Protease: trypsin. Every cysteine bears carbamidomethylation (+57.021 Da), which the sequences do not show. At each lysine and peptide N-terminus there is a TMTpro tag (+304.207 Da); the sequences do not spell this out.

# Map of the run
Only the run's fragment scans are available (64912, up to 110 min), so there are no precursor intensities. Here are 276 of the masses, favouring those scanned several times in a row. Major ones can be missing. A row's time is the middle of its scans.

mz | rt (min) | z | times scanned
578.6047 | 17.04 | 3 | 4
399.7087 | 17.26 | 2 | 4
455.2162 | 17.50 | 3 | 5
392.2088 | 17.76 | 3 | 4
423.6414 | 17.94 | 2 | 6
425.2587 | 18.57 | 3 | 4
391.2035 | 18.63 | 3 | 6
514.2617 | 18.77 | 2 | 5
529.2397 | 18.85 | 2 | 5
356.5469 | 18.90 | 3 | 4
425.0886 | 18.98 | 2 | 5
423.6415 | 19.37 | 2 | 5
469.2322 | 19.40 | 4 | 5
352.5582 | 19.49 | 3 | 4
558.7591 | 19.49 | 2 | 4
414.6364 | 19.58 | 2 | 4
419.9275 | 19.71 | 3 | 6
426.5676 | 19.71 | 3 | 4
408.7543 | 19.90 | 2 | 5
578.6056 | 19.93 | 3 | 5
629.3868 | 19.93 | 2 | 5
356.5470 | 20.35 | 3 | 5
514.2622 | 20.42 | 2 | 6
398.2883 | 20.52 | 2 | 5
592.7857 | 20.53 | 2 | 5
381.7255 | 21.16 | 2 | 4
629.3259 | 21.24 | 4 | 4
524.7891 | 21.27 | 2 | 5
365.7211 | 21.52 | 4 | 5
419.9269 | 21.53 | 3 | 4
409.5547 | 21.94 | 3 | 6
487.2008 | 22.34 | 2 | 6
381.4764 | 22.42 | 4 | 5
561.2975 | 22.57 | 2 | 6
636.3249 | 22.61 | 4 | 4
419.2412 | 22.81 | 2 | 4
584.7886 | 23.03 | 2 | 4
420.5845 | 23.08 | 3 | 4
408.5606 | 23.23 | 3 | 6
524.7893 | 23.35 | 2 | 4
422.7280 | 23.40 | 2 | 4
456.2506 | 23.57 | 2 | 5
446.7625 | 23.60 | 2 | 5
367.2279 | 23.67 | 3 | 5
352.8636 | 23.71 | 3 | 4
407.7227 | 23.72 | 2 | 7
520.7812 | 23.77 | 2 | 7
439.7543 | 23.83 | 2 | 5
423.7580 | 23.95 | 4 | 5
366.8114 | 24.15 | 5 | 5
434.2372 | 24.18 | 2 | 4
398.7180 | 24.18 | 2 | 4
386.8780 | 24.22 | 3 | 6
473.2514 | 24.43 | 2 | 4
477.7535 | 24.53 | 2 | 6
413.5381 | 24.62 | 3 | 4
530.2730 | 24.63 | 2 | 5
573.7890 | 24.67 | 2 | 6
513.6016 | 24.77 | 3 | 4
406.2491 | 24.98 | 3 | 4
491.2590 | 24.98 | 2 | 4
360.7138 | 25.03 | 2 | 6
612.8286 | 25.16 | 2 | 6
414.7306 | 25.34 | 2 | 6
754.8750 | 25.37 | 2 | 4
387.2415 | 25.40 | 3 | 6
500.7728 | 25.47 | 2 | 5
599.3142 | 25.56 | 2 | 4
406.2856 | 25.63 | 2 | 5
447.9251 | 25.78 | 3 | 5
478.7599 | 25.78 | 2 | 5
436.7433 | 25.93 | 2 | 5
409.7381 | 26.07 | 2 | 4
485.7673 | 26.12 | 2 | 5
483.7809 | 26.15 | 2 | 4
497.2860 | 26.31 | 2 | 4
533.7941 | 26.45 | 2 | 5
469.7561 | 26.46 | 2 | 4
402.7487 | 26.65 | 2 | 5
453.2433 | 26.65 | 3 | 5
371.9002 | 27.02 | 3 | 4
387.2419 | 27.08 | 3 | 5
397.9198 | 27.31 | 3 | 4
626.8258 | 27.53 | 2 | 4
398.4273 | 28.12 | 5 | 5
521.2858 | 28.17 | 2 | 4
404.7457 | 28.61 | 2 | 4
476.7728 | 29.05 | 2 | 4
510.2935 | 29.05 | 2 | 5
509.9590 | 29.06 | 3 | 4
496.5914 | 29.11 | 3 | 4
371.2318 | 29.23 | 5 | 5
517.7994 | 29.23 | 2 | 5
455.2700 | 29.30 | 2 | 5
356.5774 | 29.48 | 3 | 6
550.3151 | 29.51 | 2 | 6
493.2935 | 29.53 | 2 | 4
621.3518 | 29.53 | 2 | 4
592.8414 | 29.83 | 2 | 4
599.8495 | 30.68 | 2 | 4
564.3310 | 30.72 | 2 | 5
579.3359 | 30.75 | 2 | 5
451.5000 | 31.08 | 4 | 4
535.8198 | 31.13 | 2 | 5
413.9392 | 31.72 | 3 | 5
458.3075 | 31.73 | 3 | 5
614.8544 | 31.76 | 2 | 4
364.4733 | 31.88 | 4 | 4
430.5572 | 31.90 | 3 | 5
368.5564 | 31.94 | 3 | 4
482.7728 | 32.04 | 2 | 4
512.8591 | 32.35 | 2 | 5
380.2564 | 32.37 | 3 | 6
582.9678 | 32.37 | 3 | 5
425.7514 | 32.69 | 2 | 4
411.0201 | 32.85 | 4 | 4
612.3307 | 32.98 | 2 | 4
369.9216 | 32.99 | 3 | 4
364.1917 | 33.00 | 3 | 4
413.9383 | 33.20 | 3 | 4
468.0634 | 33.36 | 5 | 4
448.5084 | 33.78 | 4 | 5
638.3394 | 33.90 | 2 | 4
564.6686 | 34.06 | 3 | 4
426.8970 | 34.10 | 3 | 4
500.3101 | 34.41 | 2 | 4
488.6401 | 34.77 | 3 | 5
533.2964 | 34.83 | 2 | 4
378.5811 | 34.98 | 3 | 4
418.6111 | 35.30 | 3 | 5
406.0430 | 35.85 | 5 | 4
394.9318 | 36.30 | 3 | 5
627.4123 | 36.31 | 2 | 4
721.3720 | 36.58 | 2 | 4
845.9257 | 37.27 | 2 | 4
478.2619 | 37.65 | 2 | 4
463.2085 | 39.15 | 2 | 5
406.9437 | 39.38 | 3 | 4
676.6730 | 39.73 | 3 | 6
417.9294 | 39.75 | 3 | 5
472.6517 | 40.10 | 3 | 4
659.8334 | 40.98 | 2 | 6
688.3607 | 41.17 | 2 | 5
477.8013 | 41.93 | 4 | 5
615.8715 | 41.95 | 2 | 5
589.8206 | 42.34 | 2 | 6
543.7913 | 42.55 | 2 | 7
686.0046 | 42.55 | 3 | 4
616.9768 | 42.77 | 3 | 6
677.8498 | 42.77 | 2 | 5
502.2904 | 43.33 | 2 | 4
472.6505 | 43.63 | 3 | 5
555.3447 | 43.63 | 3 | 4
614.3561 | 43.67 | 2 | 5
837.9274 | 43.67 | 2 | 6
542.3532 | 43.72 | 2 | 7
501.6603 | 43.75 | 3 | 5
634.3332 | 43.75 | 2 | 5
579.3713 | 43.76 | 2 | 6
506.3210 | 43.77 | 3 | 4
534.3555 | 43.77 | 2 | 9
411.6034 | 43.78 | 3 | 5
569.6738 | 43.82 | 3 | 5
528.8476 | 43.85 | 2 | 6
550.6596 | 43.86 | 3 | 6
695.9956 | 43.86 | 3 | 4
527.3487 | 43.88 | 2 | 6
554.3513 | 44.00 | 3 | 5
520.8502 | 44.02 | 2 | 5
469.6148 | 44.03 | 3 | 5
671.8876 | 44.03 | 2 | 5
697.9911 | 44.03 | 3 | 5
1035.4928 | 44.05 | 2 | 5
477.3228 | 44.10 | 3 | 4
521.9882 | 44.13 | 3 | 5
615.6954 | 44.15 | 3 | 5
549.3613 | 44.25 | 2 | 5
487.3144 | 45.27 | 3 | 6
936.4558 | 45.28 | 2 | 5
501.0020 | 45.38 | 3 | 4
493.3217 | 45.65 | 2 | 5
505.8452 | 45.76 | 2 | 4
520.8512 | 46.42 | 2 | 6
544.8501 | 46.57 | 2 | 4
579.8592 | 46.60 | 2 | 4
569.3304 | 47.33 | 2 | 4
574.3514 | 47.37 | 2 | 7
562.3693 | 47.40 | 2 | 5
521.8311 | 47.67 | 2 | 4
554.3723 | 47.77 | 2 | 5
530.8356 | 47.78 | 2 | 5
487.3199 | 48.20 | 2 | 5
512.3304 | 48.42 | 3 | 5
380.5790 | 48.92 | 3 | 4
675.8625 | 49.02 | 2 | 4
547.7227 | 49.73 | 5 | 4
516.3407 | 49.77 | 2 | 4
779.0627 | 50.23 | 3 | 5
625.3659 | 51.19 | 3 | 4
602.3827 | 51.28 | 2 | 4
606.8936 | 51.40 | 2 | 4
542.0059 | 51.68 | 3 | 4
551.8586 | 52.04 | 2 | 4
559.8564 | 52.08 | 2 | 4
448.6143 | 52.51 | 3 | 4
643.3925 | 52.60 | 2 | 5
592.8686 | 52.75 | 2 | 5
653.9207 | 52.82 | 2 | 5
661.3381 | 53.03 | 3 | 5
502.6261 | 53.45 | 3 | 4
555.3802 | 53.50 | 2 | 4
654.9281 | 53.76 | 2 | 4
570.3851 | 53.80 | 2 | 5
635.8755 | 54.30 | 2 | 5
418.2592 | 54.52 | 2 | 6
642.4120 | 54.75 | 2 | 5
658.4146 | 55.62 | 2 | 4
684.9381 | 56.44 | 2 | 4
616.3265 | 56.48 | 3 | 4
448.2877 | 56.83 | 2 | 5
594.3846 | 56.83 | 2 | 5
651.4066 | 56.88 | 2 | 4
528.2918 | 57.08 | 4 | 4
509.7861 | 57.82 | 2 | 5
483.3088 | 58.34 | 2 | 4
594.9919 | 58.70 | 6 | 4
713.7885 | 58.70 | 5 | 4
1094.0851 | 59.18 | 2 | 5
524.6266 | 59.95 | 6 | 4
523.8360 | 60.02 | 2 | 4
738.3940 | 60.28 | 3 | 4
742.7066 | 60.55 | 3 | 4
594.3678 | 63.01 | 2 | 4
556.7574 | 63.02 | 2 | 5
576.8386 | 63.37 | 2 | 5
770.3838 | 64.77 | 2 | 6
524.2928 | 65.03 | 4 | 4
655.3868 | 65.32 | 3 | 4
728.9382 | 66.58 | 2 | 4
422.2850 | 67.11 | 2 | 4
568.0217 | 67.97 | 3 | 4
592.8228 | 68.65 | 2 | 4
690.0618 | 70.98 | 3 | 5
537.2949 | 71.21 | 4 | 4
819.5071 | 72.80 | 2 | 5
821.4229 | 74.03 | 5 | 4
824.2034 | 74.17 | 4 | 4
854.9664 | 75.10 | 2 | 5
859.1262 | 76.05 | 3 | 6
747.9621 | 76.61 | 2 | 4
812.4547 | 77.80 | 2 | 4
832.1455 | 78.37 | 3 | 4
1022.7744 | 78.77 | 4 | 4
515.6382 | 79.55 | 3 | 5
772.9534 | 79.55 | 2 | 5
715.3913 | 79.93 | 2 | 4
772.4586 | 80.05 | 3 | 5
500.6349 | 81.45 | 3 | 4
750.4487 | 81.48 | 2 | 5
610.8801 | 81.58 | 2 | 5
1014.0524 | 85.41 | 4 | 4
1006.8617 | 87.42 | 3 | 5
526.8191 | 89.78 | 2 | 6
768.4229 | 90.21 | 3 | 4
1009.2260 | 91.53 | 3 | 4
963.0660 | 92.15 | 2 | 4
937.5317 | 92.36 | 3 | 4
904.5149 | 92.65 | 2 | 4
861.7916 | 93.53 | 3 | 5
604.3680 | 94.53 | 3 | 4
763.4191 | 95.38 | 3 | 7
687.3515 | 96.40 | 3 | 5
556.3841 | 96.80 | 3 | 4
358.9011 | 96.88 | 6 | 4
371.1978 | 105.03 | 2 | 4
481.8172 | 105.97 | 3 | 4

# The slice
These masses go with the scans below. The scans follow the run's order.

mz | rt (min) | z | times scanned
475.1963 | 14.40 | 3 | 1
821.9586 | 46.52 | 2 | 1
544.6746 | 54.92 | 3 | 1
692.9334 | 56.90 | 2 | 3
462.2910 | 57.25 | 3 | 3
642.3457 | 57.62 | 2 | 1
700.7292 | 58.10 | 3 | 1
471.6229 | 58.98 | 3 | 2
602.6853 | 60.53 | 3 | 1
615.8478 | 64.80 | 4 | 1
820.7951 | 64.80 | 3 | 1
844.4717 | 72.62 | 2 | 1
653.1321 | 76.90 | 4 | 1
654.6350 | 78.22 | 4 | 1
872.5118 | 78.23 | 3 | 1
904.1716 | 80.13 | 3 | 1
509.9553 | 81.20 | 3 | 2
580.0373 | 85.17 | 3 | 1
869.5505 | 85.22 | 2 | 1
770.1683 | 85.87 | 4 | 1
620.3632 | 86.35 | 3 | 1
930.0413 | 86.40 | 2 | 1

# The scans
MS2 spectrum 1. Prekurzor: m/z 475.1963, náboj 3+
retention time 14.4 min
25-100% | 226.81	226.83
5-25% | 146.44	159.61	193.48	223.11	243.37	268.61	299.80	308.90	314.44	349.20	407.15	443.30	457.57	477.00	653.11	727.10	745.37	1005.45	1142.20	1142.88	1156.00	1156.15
Match: no confident match

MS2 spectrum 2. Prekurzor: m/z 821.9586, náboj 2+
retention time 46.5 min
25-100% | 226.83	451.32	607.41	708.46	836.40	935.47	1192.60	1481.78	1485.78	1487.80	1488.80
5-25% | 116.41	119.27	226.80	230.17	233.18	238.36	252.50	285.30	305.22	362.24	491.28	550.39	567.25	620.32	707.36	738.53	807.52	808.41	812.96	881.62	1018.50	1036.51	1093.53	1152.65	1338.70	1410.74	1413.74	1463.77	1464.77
Match: GQ[Deamidated]ESEVTGVK, 99%
Annotation:
- y1 +K, 451.32
- y2 +V, 550.39
- y3 +G, 607.41
- y4 +T, 708.46
- y5 +V, 807.52
- y8 +ESE, 1152.65
- b1 +G, 362.24
- b2 +Q[Deamidated], 491.28
- b3 +E, 620.32
- b4 +S, 707.36
- b5 +E, 836.40
- b6 +V, 935.47
- b7 +T, 1036.51
- b8 +G, 1093.53
- b9 +V, 1192.60
- b7-H2O, 1018.50
- precursor-H2O²⁺, 812.96
- intact tag, 305.22

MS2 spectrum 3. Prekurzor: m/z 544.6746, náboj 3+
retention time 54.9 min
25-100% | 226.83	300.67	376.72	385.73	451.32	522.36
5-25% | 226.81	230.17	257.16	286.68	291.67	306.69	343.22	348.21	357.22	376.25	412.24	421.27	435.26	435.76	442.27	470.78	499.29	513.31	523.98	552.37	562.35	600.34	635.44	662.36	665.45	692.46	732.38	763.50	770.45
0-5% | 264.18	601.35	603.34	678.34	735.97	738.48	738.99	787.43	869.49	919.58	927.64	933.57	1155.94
Match: AHSLGVAGIAK, 99%
Annotation:
- y1 +K, 451.32
- y2 +A, 522.36
- y3 +I, 635.44
- y4 +G, 692.46
- y5 +A, 763.50
- y7 +GV, 919.58
- b1 +A, 376.25
- b2 +H, 513.31
- b2²⁺, 257.16
- b3 +S, 600.34
- b3²⁺, 300.67
- b4²⁺ +L, 357.22
- b5 +G, 770.45
- b5²⁺, 385.73
- b6²⁺ +V, 435.26
- b7²⁺ +A, 470.78
- b8²⁺ +G, 499.29
- b3-H2O²⁺, 291.67
- b4-H2O²⁺, 348.21
- b5-H2O²⁺, 376.72

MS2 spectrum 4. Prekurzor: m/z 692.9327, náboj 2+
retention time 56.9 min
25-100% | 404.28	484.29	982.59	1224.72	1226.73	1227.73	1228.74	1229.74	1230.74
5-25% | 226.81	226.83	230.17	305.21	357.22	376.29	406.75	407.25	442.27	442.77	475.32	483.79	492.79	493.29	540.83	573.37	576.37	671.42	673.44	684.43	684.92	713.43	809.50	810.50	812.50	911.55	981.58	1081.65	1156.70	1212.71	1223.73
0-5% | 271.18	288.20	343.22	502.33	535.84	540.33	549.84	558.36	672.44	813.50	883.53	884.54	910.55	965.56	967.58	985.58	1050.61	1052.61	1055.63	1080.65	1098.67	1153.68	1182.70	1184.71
Match: VATHVATILR, 99%
Annotation:
- y2 +LR, 288.20
- y4 +TI, 502.33
- y5 +A, 573.37
- y6 +V, 672.44
- y7 +H, 809.50
- y8 +T, 910.55
- y9 +A, 981.58
- b1 +V, 404.28
- b2 +A, 475.32
- b3 +T, 576.37
- b4 +H, 713.43
- b5²⁺ +V, 406.75
- b6 +A, 883.53
- b6²⁺, 442.27
- b7²⁺ +T, 492.79
- y2-NH3, 271.18
- b3-H2O, 558.36
- b7-H2O²⁺, 483.79
- b8-H2O²⁺, 540.33
- a1, 376.29
- intact tag, 305.21

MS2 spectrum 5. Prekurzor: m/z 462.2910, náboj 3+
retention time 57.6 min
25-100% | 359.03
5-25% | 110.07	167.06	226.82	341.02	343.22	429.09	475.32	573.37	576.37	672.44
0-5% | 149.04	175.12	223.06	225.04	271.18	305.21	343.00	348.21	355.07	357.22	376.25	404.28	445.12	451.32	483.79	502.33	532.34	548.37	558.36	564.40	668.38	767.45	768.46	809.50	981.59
Same neutral mass as scan 4, in a different charge state. The peaks in common include that scan's b1, b2, b3, y4, y5, y6, y7 and y9.
Match: VATHVATILR, 99%
Annotation:
- y1 +R, 175.12
- y4 +TIL, 502.33
- y5 +A, 573.37
- y6 +V, 672.44
- y7 +H, 809.50
- y9 +AT, 981.59
- b1 +V, 404.28
- b2 +A, 475.32
- b3 +T, 576.37
- b4²⁺ +H, 357.22
- y2-NH3, 271.18
- b3-H2O, 558.36
- b4-H2O²⁺, 348.21
- b7-H2O²⁺, 483.79
- a3, 548.37
- imm(H), 110.07
- intact tag, 305.21

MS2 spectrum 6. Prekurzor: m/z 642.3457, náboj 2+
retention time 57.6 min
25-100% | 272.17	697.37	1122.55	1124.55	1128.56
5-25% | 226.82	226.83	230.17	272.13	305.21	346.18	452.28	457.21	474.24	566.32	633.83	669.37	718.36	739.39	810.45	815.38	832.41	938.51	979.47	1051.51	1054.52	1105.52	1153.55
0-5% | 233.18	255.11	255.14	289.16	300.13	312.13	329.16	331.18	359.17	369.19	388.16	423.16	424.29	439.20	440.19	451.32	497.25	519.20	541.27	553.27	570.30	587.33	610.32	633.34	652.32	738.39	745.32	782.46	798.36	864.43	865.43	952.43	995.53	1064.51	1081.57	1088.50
Match: FNMIQGNR, 99%
Annotation:
- y2 +NR, 289.16
- y3 +G, 346.18
- y4 +Q, 474.24
- y5 +I, 587.33
- y6 +M, 718.36
- y7 +N, 832.41
- b1 +F, 452.28
- b2 +N, 566.32
- b3 +M, 697.37
- b4 +I, 810.45
- b5 +Q, 938.51
- b6 +G, 995.53
- y2-NH3, 272.13
- y3-NH3, 329.16
- y4-NH3, 457.21
- y5-NH3, 570.30
- y7-NH3, 815.38
- a1, 424.29
- a3, 669.37
- a4, 782.46
- precursor-H2O²⁺, 633.34
- precursor-NH3²⁺, 633.83
- int QGN, 300.13
- int NMI, 359.17
- intact tag, 305.21

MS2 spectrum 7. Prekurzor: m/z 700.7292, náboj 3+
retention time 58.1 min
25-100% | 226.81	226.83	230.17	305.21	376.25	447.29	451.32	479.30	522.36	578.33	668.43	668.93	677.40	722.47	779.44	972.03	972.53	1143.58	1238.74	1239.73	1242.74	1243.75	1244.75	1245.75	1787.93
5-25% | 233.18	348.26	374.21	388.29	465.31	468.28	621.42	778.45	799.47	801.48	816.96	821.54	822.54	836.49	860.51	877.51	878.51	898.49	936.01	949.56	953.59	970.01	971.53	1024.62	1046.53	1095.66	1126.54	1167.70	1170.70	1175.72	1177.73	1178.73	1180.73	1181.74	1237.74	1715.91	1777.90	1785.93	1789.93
Match: YGKPPTTLMEQAR, 90%
Annotation:
- y3 +QAR, 374.21
- y9, 1046.53
- y10 +P, 1143.58
- y12²⁺ +GK, 816.96
- b1 +Y, 468.28
- b3²⁺ +GK, 479.30
- b7²⁺, 677.40
- b9²⁺ +LM, 799.47
- y10-NH3, 1126.54
- y11-H2O²⁺, 779.44
- intact tag, 305.21
Another precursor seems to contribute: AAMVTVAK (2+, m/z 699.93): b2 447.29, y1 451.32, y2 522.36, b3 578.33, y3 621.42, y4 722.47, b5 778.45, y5 821.54, b6 877.51

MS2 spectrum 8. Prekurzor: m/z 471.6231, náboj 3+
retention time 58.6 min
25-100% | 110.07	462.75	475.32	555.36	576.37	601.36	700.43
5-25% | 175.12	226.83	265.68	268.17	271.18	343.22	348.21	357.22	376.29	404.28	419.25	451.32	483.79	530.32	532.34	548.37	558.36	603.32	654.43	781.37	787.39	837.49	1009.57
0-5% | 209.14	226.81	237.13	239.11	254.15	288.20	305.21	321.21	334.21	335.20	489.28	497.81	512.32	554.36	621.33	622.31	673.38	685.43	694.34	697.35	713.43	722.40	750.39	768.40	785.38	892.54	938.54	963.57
Relative to scan 5, the neutral mass is about 28.00 Da heavier. Recurring here: that scan's b1, b2, b3, b4²⁺ and y1. Moved by the same mass: scan 5's y4 to 530.32, y5 to 601.36, y6 to 700.43, y7 to 837.49, y9 to 1009.57.
Match: VATHVAT[Formyl]ILR, 90%
Annotation:
- y1 +R, 175.12
- y2 +L, 288.20
- y4 +T[Formyl]I, 530.32
- y5 +A, 601.36
- y6 +V, 700.43
- y7 +H, 837.49
- y7²⁺, 419.25
- y8 +T, 938.54
- y9 +A, 1009.57
- b1 +V, 404.28
- b2 +A, 475.32
- b3 +T, 576.37
- b4 +H, 713.43
- b4²⁺, 357.22
- y2-NH3, 271.18
- y4-H2O, 512.32
- b3-H2O, 558.36
- b4-H2O²⁺, 348.21
- a1, 376.29
- a3, 548.37
- a4, 685.43
- int HV-CO, 209.14
- int HV, 237.13
- int TH, 239.11
- imm(H), 110.07
- intact tag, 305.21

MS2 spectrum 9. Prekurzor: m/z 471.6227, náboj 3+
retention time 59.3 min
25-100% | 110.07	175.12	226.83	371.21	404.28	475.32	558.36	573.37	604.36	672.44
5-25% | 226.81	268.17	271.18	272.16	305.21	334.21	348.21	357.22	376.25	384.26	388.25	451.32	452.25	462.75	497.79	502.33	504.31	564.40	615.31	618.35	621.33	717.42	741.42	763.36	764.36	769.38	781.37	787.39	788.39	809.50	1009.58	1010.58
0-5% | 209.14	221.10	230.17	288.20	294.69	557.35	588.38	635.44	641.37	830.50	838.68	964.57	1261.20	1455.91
The same precursor as scan 8. A modification may sit on another residue here, which would move the fragments between the two sites. Shared peaks include scan 8's b1, b2, y1, y2 and y9.
Match: VAT[Formyl]HVATILR, 90%
Annotation:
- y1 +R, 175.12
- y2 +L, 288.20
- y4 +TI, 502.33
- y5 +A, 573.37
- y6 +V, 672.44
- y7 +H, 809.50
- y9 +AT[Formyl], 1009.58
- b1 +V, 404.28
- b2 +A, 475.32
- b3 +T[Formyl], 604.36
- b4 +H, 741.42
- b4²⁺, 371.21
- y2-NH3, 271.18
- y3-NH3, 384.26
- b7-H2O²⁺, 497.79
- int VAT, 272.16
- imm(H), 110.07
- intact tag, 305.21
- y9+i, 1010.58

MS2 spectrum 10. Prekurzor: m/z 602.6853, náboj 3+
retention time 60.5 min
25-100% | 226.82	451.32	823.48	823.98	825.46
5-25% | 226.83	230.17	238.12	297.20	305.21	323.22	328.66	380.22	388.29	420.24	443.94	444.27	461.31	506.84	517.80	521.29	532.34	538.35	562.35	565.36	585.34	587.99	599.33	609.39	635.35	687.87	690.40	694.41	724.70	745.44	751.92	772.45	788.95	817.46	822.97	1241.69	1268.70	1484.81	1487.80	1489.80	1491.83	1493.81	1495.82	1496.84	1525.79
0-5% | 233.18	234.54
Match: RPLSEFYASK, 99%
Annotation:
- y1 +K, 451.32
- y2 +S, 538.35
- y3 +A, 609.39
- y4 +Y, 772.45
- b1 +R, 461.31
- b5²⁺, 444.27
- b6²⁺ +F, 517.80
- b7²⁺ +Y, 599.33
- b8 +A, 1268.70
- intact tag, 305.21

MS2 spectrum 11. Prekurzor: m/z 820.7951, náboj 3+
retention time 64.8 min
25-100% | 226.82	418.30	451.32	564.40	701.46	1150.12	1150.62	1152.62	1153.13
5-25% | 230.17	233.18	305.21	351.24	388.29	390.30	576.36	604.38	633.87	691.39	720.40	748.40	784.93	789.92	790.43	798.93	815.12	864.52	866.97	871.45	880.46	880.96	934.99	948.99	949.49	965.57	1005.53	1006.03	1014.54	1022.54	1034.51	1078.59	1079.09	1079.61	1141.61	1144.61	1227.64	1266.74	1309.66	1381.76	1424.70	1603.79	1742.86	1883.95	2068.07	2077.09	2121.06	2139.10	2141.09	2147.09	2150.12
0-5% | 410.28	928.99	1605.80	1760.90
Match: LWKDDDNTYHLK, 99%
Annotation:
- y1 +K, 451.32
- y2 +L, 564.40
- y3 +H, 701.46
- y3²⁺, 351.24
- y4 +Y, 864.52
- y5 +T, 965.57
- y6 +N, 1079.61
- y8 +DD, 1309.66
- y9 +D, 1424.70
- y10²⁺ +K, 928.99
- b1 +L, 418.30
- b2 +W, 604.38
- b4²⁺ +KD, 576.36
- b5 +D, 1266.74
- b5²⁺, 633.87
- b6 +D, 1381.76
- b6²⁺, 691.39
- b7²⁺ +N, 748.40
- b8²⁺ +T, 798.93
- b9²⁺ +Y, 880.46
- b10²⁺ +H, 948.99
- b11²⁺ +L, 1005.53
- b8-H2O²⁺, 789.92
- b9-H2O²⁺, 871.45
- a1, 390.30
- precursor-NH3³⁺, 815.12
- intact tag, 305.21
- b8-H2O²⁺+i, 790.43
- b9²⁺+i, 880.96
- b10²⁺+i, 949.49
- b11²⁺+i, 1006.03

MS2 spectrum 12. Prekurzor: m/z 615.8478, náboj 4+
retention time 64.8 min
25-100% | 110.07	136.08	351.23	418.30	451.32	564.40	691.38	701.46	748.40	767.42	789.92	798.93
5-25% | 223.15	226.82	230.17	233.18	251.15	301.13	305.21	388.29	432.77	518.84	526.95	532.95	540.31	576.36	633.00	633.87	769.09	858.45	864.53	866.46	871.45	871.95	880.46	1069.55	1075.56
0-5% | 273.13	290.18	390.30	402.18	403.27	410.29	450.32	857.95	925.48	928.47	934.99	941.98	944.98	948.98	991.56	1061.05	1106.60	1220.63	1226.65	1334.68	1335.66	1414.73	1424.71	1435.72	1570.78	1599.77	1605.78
The same neutral mass as scan 11, at another charge and at about the same time. The peaks in common include that scan's b8²⁺, b9²⁺, b10²⁺, y1, y2, y3, y3²⁺ and y4.
Match: LWKDDDNTYHLK, 99%
Annotation:
- y1 +K, 451.32
- y2 +L, 564.40
- y3 +H, 701.46
- y3²⁺, 351.23
- y4 +Y, 864.53
- y4²⁺, 432.77
- y6²⁺ +NT, 540.31
- b1 +L, 418.30
- b3²⁺ +WK, 518.84
- b4²⁺ +D, 576.36
- b5²⁺ +D, 633.87
- b6²⁺ +D, 691.38
- b7²⁺ +N, 748.40
- b8²⁺ +T, 798.93
- b9²⁺ +Y, 880.46
- b10²⁺ +H, 948.98
- b10³⁺, 633.00
- b8-H2O²⁺, 789.92
- b9-H2O²⁺, 871.45
- b9-NH3²⁺, 871.95
- a1, 390.30
- int HL-CO, 223.15
- int HL, 251.15
- int YH-CO, 273.13
- int YH, 301.13
- int TYH, 402.18
- imm(H), 110.07
- imm(Y), 136.08
- intact tag, 305.21

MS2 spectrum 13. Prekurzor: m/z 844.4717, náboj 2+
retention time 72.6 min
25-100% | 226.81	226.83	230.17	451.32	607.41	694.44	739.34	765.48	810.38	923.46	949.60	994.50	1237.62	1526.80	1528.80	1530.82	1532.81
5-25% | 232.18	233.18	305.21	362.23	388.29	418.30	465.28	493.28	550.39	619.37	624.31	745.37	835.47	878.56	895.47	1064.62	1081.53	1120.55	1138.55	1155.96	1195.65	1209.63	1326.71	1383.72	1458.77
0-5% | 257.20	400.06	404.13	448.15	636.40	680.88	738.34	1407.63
Match: GMMDAIASGVK, 99%
Annotation:
- y1 +K, 451.32
- y2 +V, 550.39
- y3 +G, 607.41
- y4 +S, 694.44
- y5 +A, 765.48
- y6 +I, 878.56
- y7 +A, 949.60
- y8 +D, 1064.62
- y10 +MM, 1326.71
- b1 +G, 362.23
- b2 +M, 493.28
- b3 +M, 624.31
- b4 +D, 739.34
- b5 +A, 810.38
- b6 +I, 923.46
- b7 +A, 994.50
- b8 +S, 1081.53
- b9 +G, 1138.55
- b10 +V, 1237.62
- b9-H2O, 1120.55
- a2, 465.28
- a6, 895.47
- a10, 1209.63
- precursor-H2O²⁺, 835.47
- intact tag, 305.21

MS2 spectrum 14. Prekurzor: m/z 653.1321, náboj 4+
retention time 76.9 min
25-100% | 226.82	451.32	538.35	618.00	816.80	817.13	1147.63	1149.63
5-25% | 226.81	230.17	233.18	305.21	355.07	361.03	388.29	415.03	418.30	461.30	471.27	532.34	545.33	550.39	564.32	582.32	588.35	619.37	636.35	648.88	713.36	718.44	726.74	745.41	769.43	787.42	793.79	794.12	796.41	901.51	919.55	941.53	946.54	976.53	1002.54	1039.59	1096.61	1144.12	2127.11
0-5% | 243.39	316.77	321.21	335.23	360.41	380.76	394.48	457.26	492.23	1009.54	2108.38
Match: unassigned

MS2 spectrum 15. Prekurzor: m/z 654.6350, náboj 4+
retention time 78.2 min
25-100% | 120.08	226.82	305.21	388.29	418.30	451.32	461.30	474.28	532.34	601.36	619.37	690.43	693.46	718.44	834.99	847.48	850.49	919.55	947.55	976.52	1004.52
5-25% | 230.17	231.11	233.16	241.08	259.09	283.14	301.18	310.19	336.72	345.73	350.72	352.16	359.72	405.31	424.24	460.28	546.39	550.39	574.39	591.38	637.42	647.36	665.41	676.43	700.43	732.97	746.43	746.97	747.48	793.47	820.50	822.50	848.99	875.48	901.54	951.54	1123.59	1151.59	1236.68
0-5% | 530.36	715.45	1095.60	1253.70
Match: INSVEEFIKPGQS[Formyl]VK, 85%
Annotation:
- y1 +K, 451.32
- y2 +V, 550.39
- y3 +S[Formyl], 665.41
- y4 +Q, 793.47
- y5 +G, 850.49
- y6 +P, 947.55
- y6²⁺, 474.28
- y7²⁺ +K, 690.43
- y8²⁺ +I, 746.97
- y9²⁺ +F, 820.50
- b1 +I, 418.30
- b2 +N, 532.34
- b3 +S, 619.37
- b4 +V, 718.44
- b5 +E, 847.48
- b6 +E, 976.52
- b7 +F, 1123.59
- b8 +I, 1236.68
- b9²⁺ +K, 834.99
- b3-H2O, 601.36
- b4-H2O, 700.43
- a3, 591.38
- a7, 1095.60
- int EE-H2O, 241.08
- int EE, 259.09
- int PGQ, 283.14
- int KP, 530.36
- int IK, 546.39
- int FIK, 693.46
- int EFIK, 822.50
- imm(F), 120.08
- intact tag, 305.21

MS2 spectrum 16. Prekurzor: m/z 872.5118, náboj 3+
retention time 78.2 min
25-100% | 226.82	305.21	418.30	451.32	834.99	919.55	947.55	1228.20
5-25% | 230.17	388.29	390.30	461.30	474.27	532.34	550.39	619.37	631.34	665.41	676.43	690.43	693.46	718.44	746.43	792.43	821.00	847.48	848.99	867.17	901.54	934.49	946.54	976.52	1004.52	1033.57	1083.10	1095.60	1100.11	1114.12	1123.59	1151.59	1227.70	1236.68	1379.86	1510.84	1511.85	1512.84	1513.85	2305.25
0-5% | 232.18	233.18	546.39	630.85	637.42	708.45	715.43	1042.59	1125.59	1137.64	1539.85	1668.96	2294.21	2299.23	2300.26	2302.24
Same neutral mass as scan 15, in a different charge state and at about the same time. Recurring here: scan 15's b8, b9²⁺, y1, y2, y3, y6, y6²⁺ and y7²⁺.
Match: INSVEEFIKPGQS[Formyl]VK, 85%
Annotation:
- y1 +K, 451.32
- y2 +V, 550.39
- y3 +S[Formyl], 665.41
- y6 +PGQ, 947.55
- y6²⁺, 474.27
- y7 +K, 1379.86
- y7²⁺, 690.43
- y13²⁺, 1042.59
- b1 +I, 418.30
- b2 +N, 532.34
- b3 +S, 619.37
- b4 +V, 718.44
- b5 +E, 847.48
- b6 +E, 976.52
- b7 +F, 1123.59
- b8 +I, 1236.68
- b9 +K, 1668.96
- b9²⁺, 834.99
- b13²⁺, 1033.57
- b14²⁺ +V, 1083.10
- a1, 390.30
- a7, 1095.60
- int IK, 546.39
- int FIK, 693.46
- intact tag, 305.21

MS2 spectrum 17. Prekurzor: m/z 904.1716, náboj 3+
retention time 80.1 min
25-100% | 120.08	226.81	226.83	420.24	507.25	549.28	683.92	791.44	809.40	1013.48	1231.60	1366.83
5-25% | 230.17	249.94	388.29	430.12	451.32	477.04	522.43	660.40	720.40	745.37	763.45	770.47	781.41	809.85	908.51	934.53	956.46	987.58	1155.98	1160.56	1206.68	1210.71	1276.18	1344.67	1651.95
Match: DEPYFGFAIPGTNNKK, 99%
Annotation:
- y1 +K, 451.32
- y7, 1366.83
- y7²⁺, 683.92
- b1 +D, 420.24
- b2 +E, 549.28
- b4 +PY, 809.40
- b5 +F, 956.46
- b6 +G, 1013.48
- b7 +F, 1160.56
- b8 +A, 1231.60
- b9 +I, 1344.67
- imm(F), 120.08

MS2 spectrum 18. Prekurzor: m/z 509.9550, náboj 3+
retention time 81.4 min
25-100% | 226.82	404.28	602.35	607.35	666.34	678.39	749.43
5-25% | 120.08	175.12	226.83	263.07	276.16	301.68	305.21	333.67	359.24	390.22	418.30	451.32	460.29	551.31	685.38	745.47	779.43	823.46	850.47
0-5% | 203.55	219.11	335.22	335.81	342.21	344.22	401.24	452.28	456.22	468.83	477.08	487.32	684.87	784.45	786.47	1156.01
Match: VM[Oxidation]DLAAFTLAR, 99%
Annotation:
- y1 +R, 175.12
- y3 +LA, 359.24
- y4 +T, 460.29
- y5 +F, 607.35
- y6 +A, 678.39
- y7 +A, 749.43
- b1 +V, 404.28
- b2 +M[Oxidation], 551.31
- b3 +D, 666.34
- b4 +L, 779.43
- b5 +A, 850.47
- y3-NH3, 342.21
- b2-CH4SO, 487.32
- b3-CH4SO, 602.35
- b5-CH4SO, 786.47
- int AF, 219.11
- int M[Oxidation]D, 263.07
- imm(F), 120.08
- intact tag, 305.21

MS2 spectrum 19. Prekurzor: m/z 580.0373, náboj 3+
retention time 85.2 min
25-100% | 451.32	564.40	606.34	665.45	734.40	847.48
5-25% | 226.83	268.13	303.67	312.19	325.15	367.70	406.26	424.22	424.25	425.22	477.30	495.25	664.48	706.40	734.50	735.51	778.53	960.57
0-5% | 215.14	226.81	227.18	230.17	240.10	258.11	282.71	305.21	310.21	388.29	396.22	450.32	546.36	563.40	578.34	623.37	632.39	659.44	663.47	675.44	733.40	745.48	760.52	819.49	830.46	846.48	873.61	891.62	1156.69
Match: TAEQIILTLK, 99%
Annotation:
- y1 +K, 451.32
- y2 +L, 564.40
- y2²⁺, 282.71
- y3 +T, 665.45
- y4 +L, 778.53
- y5 +I, 891.62
- b1 +T, 406.26
- b2 +A, 477.30
- b3 +E, 606.34
- b4 +Q, 734.40
- b5 +I, 847.48
- b6 +I, 960.57
- y4-H2O, 760.52
- y5-H2O, 873.61
- b5-NH3, 830.46
- b8-H2O, 1156.69
- a3, 578.34
- a4, 706.40
- a5, 819.49
- int LT, 215.14
- int II, 227.18
- int EQ-H2O, 240.10
- int EQ, 258.11
- intact tag, 305.21

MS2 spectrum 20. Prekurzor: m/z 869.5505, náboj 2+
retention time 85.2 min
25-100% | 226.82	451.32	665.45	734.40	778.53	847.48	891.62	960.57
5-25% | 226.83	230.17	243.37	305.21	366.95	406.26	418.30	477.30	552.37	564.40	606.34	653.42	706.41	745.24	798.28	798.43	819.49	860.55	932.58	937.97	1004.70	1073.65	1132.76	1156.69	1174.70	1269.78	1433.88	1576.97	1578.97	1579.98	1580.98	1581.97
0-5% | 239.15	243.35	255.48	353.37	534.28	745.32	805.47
The same neutral mass as scan 19, in a different charge state and at about the same time. Recurring here: scan 19's b4, b5, b6, y1, y2, y3, y4 and y5.
Match: TAEQIILTLK, 99%
Annotation:
- y1 +K, 451.32
- y2 +L, 564.40
- y3 +T, 665.45
- y4 +L, 778.53
- y5 +I, 891.62
- y6 +I, 1004.70
- y7 +Q, 1132.76
- b1 +T, 406.26
- b2 +A, 477.30
- b3 +E, 606.34
- b4 +Q, 734.40
- b5 +I, 847.48
- b6 +I, 960.57
- b7 +L, 1073.65
- b8 +T, 1174.70
- b8-H2O, 1156.69
- b9-H2O, 1269.78
- a4, 706.41
- a5, 819.49
- precursor-H2O²⁺, 860.55
- intact tag, 305.21

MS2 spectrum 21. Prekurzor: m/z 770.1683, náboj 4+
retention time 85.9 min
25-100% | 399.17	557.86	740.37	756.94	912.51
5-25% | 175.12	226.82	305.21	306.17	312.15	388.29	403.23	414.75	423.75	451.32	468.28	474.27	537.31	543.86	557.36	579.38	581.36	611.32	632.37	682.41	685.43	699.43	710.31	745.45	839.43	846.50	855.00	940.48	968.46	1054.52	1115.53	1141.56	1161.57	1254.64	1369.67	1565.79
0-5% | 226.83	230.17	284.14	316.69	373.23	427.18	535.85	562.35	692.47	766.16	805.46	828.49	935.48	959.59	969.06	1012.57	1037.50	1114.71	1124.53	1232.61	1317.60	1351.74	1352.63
Match: YLTKPWDPVDLSNTVEHAIDR, 99%
Annotation:
- y1 +R, 175.12
- y3 +ID, 403.23
- y4 +A, 474.27
- y5 +H, 611.32
- y5²⁺, 306.17
- y6 +E, 740.37
- y7 +V, 839.43
- y8 +T, 940.48
- y9 +N, 1054.52
- y10 +S, 1141.56
- y11 +L, 1254.64
- y12 +D, 1369.67
- y14 +PV, 1565.79
- b1 +Y, 468.28
- b2 +L, 581.36
- b3 +T, 682.41
- b4 +K, 1114.71
- b4²⁺, 557.86
- b6²⁺ +PW, 699.43
- b7²⁺ +D, 756.94
- b8²⁺ +P, 805.46
- b9²⁺ +V, 855.00
- b10²⁺ +D, 912.51
- b11²⁺ +L, 969.06
- b12²⁺ +S, 1012.57
- y9-NH3, 1037.50
- y10-NH3, 1124.53
- y12-NH3, 1352.63
- int PW, 284.14
- int DPV, 312.15
- int PWD, 399.17
- int DPVD, 427.18
- int PWDPVD, 710.31
- intact tag, 305.21

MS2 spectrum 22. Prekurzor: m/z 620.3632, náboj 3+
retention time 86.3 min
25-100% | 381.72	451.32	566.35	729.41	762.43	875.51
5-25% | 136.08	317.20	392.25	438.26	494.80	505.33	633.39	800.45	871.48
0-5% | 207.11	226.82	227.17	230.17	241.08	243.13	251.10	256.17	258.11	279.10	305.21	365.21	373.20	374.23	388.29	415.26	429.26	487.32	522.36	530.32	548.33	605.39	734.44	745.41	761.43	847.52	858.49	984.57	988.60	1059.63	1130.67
Match: SLQELLAAYDK, 99%
Annotation:
- y1 +K, 451.32
- y2 +D, 566.35
- y3 +Y, 729.41
- y3²⁺, 365.21
- y4 +A, 800.45
- y5 +A, 871.48
- y6 +L, 984.57
- b1 +S, 392.25
- b2 +L, 505.33
- b3 +Q, 633.39
- b4 +E, 762.43
- b5 +L, 875.51
- b6 +L, 988.60
- b7 +A, 1059.63
- b8 +A, 1130.67
- y2-H2O, 548.33
- b2-H2O, 487.32
- b4-NH3, 745.41
- b5-NH3, 858.49
- a3, 605.39
- a4, 734.44
- a5, 847.52
- int LL, 227.17
- int EL, 243.13
- int YD-CO, 251.10
- int LAA, 256.17
- int QE, 258.11
- int YD, 279.10
- imm(Y), 136.08
- intact tag, 305.21

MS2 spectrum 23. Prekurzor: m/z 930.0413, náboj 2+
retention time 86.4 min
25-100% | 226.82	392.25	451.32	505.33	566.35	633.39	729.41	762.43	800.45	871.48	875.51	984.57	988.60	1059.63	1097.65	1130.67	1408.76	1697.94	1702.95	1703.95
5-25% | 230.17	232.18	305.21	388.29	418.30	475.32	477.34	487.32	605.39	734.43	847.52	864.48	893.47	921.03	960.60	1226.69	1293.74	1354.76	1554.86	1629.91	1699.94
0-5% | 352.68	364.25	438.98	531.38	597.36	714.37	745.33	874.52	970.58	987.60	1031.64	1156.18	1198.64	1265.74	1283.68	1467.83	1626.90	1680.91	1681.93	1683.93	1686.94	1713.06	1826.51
The same neutral mass as scan 22, in a different charge state and at about the same time. The peaks in common include scan 22's b7, b8, y1, y2, y3, y4, y5 and y6.
Match: SLQELLAAYDK, 99%
Annotation:
- y1 +K, 451.32
- y2 +D, 566.35
- y3 +Y, 729.41
- y4 +A, 800.45
- y5 +A, 871.48
- y6 +L, 984.57
- y7 +L, 1097.65
- y8 +E, 1226.69
- y9 +Q, 1354.76
- y10 +L, 1467.83
- b1 +S, 392.25
- b2 +L, 505.33
- b3 +Q, 633.39
- b4 +E, 762.43
- b5 +L, 875.51
- b6 +L, 988.60
- b7 +A, 1059.63
- b8 +A, 1130.67
- b9 +Y, 1293.74
- b10 +D, 1408.76
- b2-H2O, 487.32
- b6-H2O, 970.58
- a1, 364.25
- a2, 477.34
- a3, 605.39
- a4, 734.43
- a5, 847.52
- a6, 960.60
- a7, 1031.64
- a9, 1265.74
- precursor-H2O²⁺, 921.03
- intact tag, 305.21

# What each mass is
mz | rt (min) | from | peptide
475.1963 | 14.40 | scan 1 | unassigned
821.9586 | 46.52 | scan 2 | GQ[Deamidated]ESEVTGVK
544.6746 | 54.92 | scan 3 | AHSLGVAGIAK
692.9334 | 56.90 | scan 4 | VATHVATILR
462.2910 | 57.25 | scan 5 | VATHVATILR
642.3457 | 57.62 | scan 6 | FNMIQGNR
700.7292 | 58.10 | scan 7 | YGKPPTTLMEQAR
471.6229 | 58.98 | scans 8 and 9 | VAT[Formyl]HVATILR
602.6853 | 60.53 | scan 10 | RPLSEFYASK
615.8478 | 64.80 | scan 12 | LWKDDDNTYHLK
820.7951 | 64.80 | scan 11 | LWKDDDNTYHLK
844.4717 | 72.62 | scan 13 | GMMDAIASGVK
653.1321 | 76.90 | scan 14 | unassigned
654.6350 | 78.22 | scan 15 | INSVEEFIKPGQS[Formyl]VK
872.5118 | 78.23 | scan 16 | INSVEEFIKPGQS[Formyl]VK
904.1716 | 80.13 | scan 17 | DEPYFGFAIPGTNNKK
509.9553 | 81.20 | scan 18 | VM[Oxidation]DLAAFTLAR
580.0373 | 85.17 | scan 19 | TAEQIILTLK
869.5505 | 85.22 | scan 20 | TAEQIILTLK
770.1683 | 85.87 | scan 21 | YLTKPWDPVDLSNTVEHAIDR
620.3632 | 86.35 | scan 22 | SLQELLAAYDK
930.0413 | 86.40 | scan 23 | SLQELLAAYDK